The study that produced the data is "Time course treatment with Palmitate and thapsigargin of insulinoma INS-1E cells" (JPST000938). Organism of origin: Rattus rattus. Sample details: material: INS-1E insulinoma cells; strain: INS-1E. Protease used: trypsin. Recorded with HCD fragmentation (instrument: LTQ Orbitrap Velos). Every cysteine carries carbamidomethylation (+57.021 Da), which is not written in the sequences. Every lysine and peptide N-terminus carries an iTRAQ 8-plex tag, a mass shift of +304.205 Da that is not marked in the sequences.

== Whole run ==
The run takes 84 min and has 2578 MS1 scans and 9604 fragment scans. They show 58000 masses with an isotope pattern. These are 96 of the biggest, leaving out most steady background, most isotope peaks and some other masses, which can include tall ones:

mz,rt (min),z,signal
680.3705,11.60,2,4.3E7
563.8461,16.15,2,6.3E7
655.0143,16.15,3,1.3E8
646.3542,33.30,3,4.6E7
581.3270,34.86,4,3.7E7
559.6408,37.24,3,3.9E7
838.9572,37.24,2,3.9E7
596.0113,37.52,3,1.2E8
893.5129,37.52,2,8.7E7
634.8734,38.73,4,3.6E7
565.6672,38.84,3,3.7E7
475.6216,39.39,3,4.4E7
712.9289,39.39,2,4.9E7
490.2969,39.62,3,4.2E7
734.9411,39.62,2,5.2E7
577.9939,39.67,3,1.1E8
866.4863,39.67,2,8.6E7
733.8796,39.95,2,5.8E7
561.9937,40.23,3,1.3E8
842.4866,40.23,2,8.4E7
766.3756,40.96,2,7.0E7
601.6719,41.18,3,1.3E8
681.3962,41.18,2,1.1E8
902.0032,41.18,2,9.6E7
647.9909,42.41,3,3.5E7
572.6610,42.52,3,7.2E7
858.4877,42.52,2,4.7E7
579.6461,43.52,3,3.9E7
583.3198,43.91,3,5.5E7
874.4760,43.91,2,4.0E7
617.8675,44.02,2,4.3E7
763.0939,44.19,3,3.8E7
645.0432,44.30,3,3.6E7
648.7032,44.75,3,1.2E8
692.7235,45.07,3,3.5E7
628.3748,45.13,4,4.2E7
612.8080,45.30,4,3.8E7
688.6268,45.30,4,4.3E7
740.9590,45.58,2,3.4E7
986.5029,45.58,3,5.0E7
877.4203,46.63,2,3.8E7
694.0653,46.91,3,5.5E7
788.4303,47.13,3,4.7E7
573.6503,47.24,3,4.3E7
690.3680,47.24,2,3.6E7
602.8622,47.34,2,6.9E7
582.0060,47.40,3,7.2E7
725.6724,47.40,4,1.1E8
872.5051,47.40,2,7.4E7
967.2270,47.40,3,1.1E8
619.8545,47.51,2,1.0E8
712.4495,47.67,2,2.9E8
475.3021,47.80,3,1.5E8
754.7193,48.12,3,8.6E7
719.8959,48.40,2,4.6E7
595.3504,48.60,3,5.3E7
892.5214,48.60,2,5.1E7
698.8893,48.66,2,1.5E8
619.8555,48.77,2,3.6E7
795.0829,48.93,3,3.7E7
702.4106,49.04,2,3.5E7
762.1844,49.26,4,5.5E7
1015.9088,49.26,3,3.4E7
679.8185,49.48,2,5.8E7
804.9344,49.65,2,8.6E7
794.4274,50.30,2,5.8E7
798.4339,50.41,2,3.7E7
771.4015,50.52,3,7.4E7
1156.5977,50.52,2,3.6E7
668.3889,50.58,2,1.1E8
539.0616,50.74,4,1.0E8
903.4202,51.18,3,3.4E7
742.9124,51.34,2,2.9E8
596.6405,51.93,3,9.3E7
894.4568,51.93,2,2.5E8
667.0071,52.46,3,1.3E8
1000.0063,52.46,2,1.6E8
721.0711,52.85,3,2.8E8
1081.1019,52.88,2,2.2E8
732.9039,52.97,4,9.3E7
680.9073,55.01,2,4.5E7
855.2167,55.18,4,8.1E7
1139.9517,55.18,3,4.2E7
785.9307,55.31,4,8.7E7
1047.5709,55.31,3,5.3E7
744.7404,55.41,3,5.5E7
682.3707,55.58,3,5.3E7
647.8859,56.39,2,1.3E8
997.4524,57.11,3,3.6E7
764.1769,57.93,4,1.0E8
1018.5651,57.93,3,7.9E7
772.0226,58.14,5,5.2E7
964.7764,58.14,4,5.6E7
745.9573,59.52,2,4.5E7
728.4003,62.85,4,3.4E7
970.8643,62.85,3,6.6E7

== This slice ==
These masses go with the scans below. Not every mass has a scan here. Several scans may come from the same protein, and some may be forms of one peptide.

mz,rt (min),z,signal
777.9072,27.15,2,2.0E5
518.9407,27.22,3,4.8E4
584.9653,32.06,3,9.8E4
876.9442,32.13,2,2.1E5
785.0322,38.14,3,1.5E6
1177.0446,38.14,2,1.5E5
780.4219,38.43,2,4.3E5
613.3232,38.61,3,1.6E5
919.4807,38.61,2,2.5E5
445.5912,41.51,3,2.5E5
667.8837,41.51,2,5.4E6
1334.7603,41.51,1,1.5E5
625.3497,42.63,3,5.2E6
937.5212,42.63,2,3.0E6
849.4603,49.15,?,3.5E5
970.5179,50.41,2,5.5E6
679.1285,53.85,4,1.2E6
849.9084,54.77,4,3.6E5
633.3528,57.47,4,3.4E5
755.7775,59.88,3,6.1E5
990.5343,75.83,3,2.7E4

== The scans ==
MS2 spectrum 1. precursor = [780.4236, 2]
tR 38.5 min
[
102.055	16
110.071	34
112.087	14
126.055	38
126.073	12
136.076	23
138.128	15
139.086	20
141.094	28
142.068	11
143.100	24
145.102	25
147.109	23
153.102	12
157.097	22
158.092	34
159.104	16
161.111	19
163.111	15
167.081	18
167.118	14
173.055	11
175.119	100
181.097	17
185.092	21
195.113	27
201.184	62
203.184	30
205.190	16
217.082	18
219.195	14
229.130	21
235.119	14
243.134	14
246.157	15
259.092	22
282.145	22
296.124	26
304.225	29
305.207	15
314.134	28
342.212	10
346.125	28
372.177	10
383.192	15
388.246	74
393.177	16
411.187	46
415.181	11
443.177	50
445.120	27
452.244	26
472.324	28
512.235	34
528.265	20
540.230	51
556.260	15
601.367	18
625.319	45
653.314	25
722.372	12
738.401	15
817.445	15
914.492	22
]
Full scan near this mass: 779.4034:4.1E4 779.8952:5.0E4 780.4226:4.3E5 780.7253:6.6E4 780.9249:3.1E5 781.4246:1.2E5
Ranked matches: {"M[+15.9949]PPPSEELLAR": "99%"}
Peak labels:
| m/z | ion |
|---|---|
| 175.119 | y1 |
| 246.157 | y2 |
| 472.324 | y4 |
| 601.367 | y5 |
| 817.445 | y7 |
| 914.492 | y8 |
| 452.244 | b1 |
| 158.092 | y1-NH3 |
| 229.130 | y2-NH3 |
| 342.212 | y3-NH3 |
| 102.055 | E immonium |
| 112.087 | R-NH3 immonium |
| 305.207 | whole tag |

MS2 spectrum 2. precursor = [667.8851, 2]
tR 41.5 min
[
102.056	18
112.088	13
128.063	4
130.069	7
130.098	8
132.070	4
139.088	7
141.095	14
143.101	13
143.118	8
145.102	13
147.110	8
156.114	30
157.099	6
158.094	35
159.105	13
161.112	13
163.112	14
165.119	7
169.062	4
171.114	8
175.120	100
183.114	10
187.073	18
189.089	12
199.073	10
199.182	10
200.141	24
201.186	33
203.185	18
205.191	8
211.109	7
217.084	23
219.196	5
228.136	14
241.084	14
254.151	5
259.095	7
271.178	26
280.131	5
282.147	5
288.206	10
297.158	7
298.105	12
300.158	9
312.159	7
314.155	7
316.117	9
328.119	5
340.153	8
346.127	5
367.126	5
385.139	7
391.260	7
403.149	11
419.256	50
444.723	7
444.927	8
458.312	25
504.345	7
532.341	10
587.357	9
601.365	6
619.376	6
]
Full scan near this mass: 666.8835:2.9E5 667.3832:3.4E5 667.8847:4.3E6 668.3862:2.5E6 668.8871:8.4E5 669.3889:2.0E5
Ranked matches: {"NLSEEGLLR": "90%"}
Peak labels:
| m/z | ion |
|---|---|
| 175.120 | y1 |
| 288.206 | y2 |
| 458.312 | y4 |
| 587.357 | y5 |
| 419.256 | b1 |
| 532.341 | b2 |
| 619.376 | b3 |
| 158.094 | y1-NH3 |
| 271.178 | y2-NH3 |
| 601.365 | b3-H2O |
| 391.260 | a1 |
| 504.345 | a2 |
| 282.147 | int. EGL-H2O |
| 298.105 | int. EEG-H2O |
| 300.158 | int. EGL |
| 316.117 | int. EEG |
| 328.119 | int. SEE-H2O |
| 346.127 | int. SEE |
| 403.149 | int. SEEG |
| 102.056 | E immonium |
| 112.088 | R-NH3 immonium |

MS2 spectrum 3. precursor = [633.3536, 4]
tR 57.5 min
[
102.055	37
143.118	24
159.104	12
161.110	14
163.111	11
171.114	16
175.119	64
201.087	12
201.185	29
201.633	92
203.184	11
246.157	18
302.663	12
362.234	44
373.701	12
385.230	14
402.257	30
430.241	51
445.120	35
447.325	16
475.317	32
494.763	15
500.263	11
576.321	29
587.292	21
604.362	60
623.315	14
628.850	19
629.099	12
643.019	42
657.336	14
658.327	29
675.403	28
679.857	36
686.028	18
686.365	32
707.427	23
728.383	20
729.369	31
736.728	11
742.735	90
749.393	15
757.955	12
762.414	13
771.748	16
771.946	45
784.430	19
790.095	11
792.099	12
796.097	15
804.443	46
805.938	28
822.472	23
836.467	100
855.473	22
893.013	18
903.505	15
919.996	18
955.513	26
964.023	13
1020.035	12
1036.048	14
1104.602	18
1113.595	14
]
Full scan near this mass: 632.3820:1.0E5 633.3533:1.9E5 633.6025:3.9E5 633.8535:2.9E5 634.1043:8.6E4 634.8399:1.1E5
Ranked matches: {"GLEAEVLRLQEELAASDRAR": "99%"}
Peak labels:
| m/z | ion |
|---|---|
| 175.119 | y1 |
| 246.157 | y2 |
| 402.257 | y3 |
| 201.633 | y3++ |
| 302.663 | y5++ |
| 373.701 | y7++ |
| 430.241 | y8++ |
| 494.763 | y9++ |
| 623.315 | y11++ |
| 679.857 | y12++ |
| 576.321 | y15+++ |
| 643.019 | y17+++ |
| 686.028 | y18+++ |
| 362.234 | b1 |
| 475.317 | b2 |
| 604.362 | b3 |
| 675.403 | b4 |
| 804.443 | b5 |
| 903.505 | b6 |
| 707.427 | b10++ |
| 771.946 | b11++ |
| 836.467 | b12++ |
| 893.013 | b13++ |
| 762.414 | b18+++ |
| 385.230 | y3-NH3 |
| 500.263 | y4-NH3 |
| 587.292 | y5-NH3 |
| 658.327 | y6-NH3 |
| 728.383 | y7-H2O |
| 729.369 | y7-NH3 |
| 749.393 | y13-NH3++ |
| 805.938 | y14-NH3++ |
| 855.473 | y15-NH3++ |
| 1020.035 | y18-NH3++ |
| 447.325 | a2 |
| 628.850 | parent-H2O++++ |
| 629.099 | parent-NH3++++ |
| 201.087 | int. EA |
| 102.055 | E immonium |
| 686.365 | y18+++ isotope |

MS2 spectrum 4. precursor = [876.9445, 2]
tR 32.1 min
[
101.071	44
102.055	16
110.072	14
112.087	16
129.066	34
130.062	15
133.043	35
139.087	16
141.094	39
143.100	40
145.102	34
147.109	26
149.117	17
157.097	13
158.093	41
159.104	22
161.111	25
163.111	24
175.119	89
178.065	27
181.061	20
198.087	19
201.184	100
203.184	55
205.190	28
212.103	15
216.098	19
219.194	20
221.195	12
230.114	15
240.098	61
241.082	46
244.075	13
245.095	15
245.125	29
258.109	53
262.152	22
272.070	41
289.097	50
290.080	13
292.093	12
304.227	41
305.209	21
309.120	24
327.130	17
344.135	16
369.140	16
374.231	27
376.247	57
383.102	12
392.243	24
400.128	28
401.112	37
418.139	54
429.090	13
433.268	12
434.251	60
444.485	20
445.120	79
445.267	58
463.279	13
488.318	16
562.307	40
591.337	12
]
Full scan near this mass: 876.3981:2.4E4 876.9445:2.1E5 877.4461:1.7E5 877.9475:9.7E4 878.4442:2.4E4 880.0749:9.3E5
Ranked matches: {"ASQQECQEILSR": "99%"}
Peak labels:
| m/z | ion |
|---|---|
| 175.119 | y1 |
| 262.152 | y2 |
| 488.318 | y4 |
| 376.247 | b1 |
| 463.279 | b2 |
| 591.337 | b3 |
| 158.093 | y1-NH3 |
| 245.125 | y2-NH3 |
| 445.267 | b2-H2O |
| 101.071 | Q immonium |
| 102.055 | E immonium |
| 112.087 | R-NH3 immonium |
| 133.043 | C(cam) immonium |
| 305.209 | whole tag |

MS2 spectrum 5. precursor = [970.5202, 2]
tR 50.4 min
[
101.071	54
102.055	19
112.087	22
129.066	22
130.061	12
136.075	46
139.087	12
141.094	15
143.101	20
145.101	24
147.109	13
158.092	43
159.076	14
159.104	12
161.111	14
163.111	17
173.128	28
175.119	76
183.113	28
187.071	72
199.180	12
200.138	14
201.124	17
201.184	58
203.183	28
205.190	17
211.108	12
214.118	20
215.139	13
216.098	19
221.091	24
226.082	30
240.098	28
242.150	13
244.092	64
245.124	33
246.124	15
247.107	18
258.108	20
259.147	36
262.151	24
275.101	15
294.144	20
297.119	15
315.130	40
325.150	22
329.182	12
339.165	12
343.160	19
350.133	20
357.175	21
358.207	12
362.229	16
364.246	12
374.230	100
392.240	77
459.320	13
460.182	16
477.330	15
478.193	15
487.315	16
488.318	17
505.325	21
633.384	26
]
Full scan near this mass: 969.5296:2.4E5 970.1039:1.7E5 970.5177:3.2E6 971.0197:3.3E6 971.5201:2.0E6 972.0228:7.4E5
Ranked matches: {"SLQYGEQVNEILSR": "90%"}
Peak labels:
| m/z | ion |
|---|---|
| 175.119 | y1 |
| 262.151 | y2 |
| 488.318 | y4 |
| 392.240 | b1 |
| 505.325 | b2 |
| 633.384 | b3 |
| 158.092 | y1-NH3 |
| 245.124 | y2-NH3 |
| 358.207 | y3-NH3 |
| 487.315 | b2-H2O |
| 364.246 | a1 |
| 477.330 | a2 |
| 297.119 | int. GEQ-H2O |
| 315.130 | int. GEQ |
| 325.150 | int. VNE-H2O |
| 339.165 | int. EQV-H2O |
| 343.160 | int. VNE |
| 350.133 | int. YGE |
| 357.175 | int. EQV |
| 478.193 | int. QYGE |
| 101.071 | Q immonium |
| 102.055 | E immonium |
| 112.087 | R-NH3 immonium |
| 136.075 | Y immonium |

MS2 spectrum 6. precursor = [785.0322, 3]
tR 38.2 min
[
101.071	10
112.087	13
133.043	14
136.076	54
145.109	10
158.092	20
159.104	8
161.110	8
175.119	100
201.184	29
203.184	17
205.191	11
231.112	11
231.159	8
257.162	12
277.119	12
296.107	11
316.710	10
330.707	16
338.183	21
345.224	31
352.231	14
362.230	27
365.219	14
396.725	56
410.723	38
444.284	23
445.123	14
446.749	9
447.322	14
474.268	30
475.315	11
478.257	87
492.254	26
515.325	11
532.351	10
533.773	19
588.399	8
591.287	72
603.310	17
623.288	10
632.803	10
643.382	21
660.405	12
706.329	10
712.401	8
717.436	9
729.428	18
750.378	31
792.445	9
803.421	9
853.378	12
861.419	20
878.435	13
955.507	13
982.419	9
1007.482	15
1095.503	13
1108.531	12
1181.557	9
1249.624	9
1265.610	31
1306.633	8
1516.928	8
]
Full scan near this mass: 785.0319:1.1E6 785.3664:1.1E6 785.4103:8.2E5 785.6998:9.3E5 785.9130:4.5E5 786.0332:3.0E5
Ranked matches: {"RAQCYM[+15.9949]DTEQFEEAVR": "99%"}
Peak labels:
| m/z | ion |
|---|---|
| 175.119 | y1 |
| 345.224 | y3 |
| 474.268 | y4 |
| 603.310 | y5 |
| 750.378 | y6 |
| 878.435 | y7 |
| 1007.482 | y8 |
| 1108.531 | y9 |
| 231.159 | b1++ |
| 532.351 | b2 |
| 660.405 | b3 |
| 330.707 | b3++ |
| 410.723 | b4++ |
| 492.254 | b5++ |
| 623.288 | b7++ |
| 158.092 | y1-NH3 |
| 257.162 | y2-NH3 |
| 861.419 | y7-NH3 |
| 515.325 | b2-NH3 |
| 643.382 | b3-NH3 |
| 803.421 | b4-NH3 |
| 1181.557 | b7-CH4SO |
| 277.119 | int. FE |
| 101.071 | Q immonium |
| 112.087 | R-NH3 immonium |
| 133.043 | C(cam) immonium |
| 136.076 | Y immonium |

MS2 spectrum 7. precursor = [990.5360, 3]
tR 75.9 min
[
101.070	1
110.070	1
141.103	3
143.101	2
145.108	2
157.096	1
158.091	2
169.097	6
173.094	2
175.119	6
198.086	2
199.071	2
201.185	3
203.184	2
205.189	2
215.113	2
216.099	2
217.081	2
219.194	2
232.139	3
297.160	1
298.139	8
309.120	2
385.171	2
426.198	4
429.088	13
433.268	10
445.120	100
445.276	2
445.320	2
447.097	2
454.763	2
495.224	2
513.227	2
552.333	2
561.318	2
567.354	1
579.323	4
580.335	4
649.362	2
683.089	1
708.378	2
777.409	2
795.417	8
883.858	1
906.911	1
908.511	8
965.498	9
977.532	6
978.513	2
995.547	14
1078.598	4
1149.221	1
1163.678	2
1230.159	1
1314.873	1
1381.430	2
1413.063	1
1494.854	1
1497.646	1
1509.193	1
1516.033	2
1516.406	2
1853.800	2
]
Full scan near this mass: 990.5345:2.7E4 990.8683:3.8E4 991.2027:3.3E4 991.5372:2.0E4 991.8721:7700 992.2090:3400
Ranked matches: {"QFSQLSPAEQSVATLLGISESFIGR": "99%"}
Peak labels:
| m/z | ion |
|---|---|
| 175.119 | y1 |
| 232.139 | y2 |
| 579.323 | y5 |
| 708.378 | y6 |
| 965.498 | y9 |
| 1078.598 | y10 |
| 433.268 | b1 |
| 580.335 | b2 |
| 795.417 | b4 |
| 908.511 | b5 |
| 995.547 | b6 |
| 158.091 | y1-NH3 |
| 215.113 | y2-NH3 |
| 561.318 | y5-H2O |
| 649.362 | b3-H2O |
| 777.409 | b4-H2O |
| 977.532 | b6-H2O |
| 978.513 | b6-NH3 |
| 552.333 | a2 |
| 298.139 | int. PAE |
| 385.171 | int. SPAE |
| 426.198 | int. PAEQ |
| 513.227 | int. PAEQS |
| 101.070 | Q immonium |

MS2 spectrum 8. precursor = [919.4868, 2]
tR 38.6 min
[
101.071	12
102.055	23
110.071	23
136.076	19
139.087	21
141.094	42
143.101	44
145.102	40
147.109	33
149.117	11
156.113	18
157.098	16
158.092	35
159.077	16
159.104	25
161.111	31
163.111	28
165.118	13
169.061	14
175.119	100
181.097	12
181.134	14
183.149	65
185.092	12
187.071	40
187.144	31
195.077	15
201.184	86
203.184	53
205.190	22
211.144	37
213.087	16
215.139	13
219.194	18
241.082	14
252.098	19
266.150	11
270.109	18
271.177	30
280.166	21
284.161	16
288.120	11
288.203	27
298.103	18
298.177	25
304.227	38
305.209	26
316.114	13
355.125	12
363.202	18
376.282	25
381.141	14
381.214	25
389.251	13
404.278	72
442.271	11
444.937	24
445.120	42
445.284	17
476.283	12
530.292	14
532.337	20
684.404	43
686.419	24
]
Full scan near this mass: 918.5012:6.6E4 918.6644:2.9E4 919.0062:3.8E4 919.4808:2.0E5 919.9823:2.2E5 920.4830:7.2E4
Ranked matches: {"VQTGEEGM[+15.9949]PLSTIR": "99%"}
Peak labels:
| m/z | ion |
|---|---|
| 175.119 | y1 |
| 288.203 | y2 |
| 389.251 | y3 |
| 476.283 | y4 |
| 686.419 | y6 |
| 404.278 | b1 |
| 532.337 | b2 |
| 158.092 | y1-NH3 |
| 271.177 | y2-NH3 |
| 376.282 | a1 |
| 270.109 | int. TGE-H2O |
| 280.166 | int. PLS-H2O |
| 288.120 | int. TGE |
| 298.103 | int. GEE-H2O |
| 298.177 | int. PLS |
| 316.114 | int. GEE |
| 101.071 | Q immonium |
| 102.055 | E immonium |
| 305.209 | whole tag |

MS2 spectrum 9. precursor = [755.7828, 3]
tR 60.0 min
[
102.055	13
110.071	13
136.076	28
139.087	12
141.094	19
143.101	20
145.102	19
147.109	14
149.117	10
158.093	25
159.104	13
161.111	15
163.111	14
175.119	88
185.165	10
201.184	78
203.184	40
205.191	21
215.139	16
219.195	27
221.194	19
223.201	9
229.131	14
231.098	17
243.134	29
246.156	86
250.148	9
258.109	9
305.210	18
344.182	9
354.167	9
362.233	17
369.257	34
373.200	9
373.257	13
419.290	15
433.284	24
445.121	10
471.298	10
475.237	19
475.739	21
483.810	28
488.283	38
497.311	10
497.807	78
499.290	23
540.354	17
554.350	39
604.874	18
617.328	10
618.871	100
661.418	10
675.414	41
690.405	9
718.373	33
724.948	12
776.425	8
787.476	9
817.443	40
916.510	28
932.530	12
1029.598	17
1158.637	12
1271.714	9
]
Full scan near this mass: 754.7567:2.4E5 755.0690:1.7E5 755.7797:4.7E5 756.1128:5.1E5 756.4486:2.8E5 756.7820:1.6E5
Ranked matches: {"KQELELVVTELEAR": "99%"}
Peak labels:
| m/z | ion |
|---|---|
| 175.119 | y1 |
| 246.156 | y2 |
| 488.283 | y4 |
| 617.328 | y5 |
| 718.373 | y6 |
| 817.443 | y7 |
| 916.510 | y8 |
| 1029.598 | y9 |
| 1158.637 | y10 |
| 1271.714 | y11 |
| 369.257 | b1++ |
| 433.284 | b2++ |
| 497.807 | b3++ |
| 554.350 | b4++ |
| 618.871 | b5++ |
| 675.414 | b6++ |
| 724.948 | b7++ |
| 158.093 | y1-NH3 |
| 229.131 | y2-NH3 |
| 215.139 | int. EL-CO |
| 231.098 | int. TE |
| 243.134 | int. EL |
| 258.109 | int. QE |
| 344.182 | int. TEL |
| 102.055 | E immonium |
| 305.210 | whole tag |

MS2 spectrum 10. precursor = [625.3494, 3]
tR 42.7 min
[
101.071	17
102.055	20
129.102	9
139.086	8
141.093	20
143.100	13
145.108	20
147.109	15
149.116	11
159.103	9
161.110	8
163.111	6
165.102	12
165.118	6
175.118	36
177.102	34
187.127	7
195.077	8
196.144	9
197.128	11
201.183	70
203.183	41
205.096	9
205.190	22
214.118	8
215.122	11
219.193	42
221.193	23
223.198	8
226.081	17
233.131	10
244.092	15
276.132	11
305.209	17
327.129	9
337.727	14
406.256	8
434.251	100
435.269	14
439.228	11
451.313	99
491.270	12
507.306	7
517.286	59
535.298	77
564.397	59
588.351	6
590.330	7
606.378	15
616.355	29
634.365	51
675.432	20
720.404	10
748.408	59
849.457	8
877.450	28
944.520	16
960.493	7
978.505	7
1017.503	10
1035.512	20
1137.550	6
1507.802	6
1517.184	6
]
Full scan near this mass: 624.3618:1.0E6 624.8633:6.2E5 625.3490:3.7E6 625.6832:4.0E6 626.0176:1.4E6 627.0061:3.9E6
Ranked matches: {"ETVNETGFQLK": "99%"}
Peak labels:
| m/z | ion |
|---|---|
| 451.313 | y1 |
| 564.397 | y2 |
| 434.251 | b1 |
| 535.298 | b2 |
| 634.365 | b3 |
| 748.408 | b4 |
| 877.450 | b5 |
| 1035.512 | b7 |
| 675.432 | y3-NH3 |
| 517.286 | b2-H2O |
| 616.355 | b3-H2O |
| 960.493 | b6-H2O |
| 1017.503 | b7-H2O |
| 406.256 | a1 |
| 507.306 | a2 |
| 720.404 | a4 |
| 849.457 | a5 |
| 177.102 | int. GF-CO |
| 205.096 | int. GF |
| 214.118 | int. VN |
| 226.081 | int. NE-H2O |
| 244.092 | int. NE |
| 276.132 | int. FQ |
| 101.071 | Q immonium |
| 102.055 | E immonium |
| 305.209 | whole tag |

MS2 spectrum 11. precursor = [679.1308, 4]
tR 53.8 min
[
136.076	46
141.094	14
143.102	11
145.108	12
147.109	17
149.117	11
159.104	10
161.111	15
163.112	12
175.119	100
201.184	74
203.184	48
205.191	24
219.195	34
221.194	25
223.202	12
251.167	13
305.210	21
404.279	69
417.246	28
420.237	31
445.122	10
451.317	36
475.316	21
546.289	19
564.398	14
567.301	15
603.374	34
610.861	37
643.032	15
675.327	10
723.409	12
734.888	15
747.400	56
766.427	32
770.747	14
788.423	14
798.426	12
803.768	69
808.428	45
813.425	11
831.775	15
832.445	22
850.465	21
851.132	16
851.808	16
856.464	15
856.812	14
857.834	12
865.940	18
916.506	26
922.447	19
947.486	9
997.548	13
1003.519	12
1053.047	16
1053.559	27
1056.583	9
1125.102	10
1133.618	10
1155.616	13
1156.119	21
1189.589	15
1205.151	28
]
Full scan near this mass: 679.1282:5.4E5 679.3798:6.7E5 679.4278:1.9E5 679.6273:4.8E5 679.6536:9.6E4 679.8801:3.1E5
Ranked matches: {"VAQYVVREEDKIEEIER": "99%"}
Peak labels:
| m/z | ion |
|---|---|
| 175.119 | y1 |
| 417.246 | y3 |
| 546.289 | y4 |
| 675.327 | y5 |
| 788.423 | y6 |
| 610.861 | y7++ |
| 1155.616 | y16++ |
| 770.747 | y16+++ |
| 404.279 | b1 |
| 475.316 | b2 |
| 603.374 | b3 |
| 747.400 | b10++ |
| 723.409 | b13+++ |
| 136.076 | Y immonium |
| 305.210 | whole tag |
| 1156.119 | y16++ isotope |

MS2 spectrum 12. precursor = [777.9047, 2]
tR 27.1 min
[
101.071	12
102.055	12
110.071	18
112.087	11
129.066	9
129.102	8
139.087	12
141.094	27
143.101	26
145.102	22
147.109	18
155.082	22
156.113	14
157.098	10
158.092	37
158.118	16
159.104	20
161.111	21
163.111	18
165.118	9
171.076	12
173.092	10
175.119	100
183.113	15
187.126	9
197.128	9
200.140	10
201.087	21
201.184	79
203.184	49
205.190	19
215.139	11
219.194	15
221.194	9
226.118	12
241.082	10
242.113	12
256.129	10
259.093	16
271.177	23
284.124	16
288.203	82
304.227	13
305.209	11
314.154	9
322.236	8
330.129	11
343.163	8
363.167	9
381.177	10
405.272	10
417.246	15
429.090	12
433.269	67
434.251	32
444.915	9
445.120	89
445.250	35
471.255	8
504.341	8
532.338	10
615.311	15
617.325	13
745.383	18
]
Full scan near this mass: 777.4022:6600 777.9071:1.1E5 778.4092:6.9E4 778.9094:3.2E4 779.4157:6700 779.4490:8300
Ranked matches: {"QVSTAM[+15.9949]AEEIR": "99%"}
Peak labels:
| m/z | ion |
|---|---|
| 175.119 | y1 |
| 288.203 | y2 |
| 417.246 | y3 |
| 617.325 | y5 |
| 433.269 | b1 |
| 532.338 | b2 |
| 158.092 | y1-NH3 |
| 271.177 | y2-NH3 |
| 405.272 | a1 |
| 504.341 | a2 |
| 330.129 | int. AEE |
| 101.071 | Q immonium |
| 102.055 | E immonium |
| 112.087 | R-NH3 immonium |
| 305.209 | whole tag |

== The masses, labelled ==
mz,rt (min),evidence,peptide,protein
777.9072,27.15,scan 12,QVSTAM[+15.9949]AEEIR,Mfn2
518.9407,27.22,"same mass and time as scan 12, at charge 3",QVSTAM[+15.9949]AEEIR,Mfn2
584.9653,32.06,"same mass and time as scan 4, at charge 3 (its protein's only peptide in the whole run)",ASQQECQEILSR,Afg2b (rests on one peptide)
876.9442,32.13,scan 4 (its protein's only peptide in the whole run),ASQQECQEILSR,Afg2b (rests on one peptide)
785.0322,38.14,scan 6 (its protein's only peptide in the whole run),RAQCYM[+15.9949]DTEQFEEAVR,Dnajc7 (rests on one peptide)
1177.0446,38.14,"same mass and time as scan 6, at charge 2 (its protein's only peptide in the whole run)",RAQCYM[+15.9949]DTEQFEEAVR,Dnajc7 (rests on one peptide)
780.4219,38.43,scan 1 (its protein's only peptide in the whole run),M[+15.9949]PPPSEELLAR,Mtrf1l (rests on one peptide)
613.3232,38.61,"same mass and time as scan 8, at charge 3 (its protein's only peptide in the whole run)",VQTGEEGM[+15.9949]PLSTIR,Cdk6 (rests on one peptide)
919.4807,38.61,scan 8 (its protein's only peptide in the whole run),VQTGEEGM[+15.9949]PLSTIR,Cdk6 (rests on one peptide)
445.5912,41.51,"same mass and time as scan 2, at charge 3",NLSEEGLLR,Gtf3c1
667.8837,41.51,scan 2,NLSEEGLLR,Gtf3c1
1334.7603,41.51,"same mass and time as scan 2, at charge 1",NLSEEGLLR,Gtf3c1
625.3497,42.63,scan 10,ETVNETGFQLK,Snx4
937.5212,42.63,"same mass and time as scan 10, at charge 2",ETVNETGFQLK,Snx4
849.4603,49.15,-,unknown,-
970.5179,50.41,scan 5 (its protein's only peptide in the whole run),SLQYGEQVNEILSR,Dnajc13 (rests on one peptide)
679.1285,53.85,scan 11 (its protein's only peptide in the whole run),VAQYVVREEDKIEEIER,Chromodomain helicase DNA-binding protein 3 short isoform (Q2KML1) (rests on one peptide)
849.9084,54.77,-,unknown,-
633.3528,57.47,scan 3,GLEAEVLRLQEELAASDRAR,Myh14
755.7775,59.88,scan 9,KQELELVVTELEAR,Myh14
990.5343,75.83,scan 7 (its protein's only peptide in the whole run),QFSQLSPAEQSVATLLGISESFIGR,Helq (rests on one peptide)

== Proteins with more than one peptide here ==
- Scans 3 and 9: 2 peptides of Myosin heavy chain 14 (Myh14, A0A8I6A9A3, Rattus norvegicus). These scans cover residues 979-992 and 1746-1765 of its 2041 residues.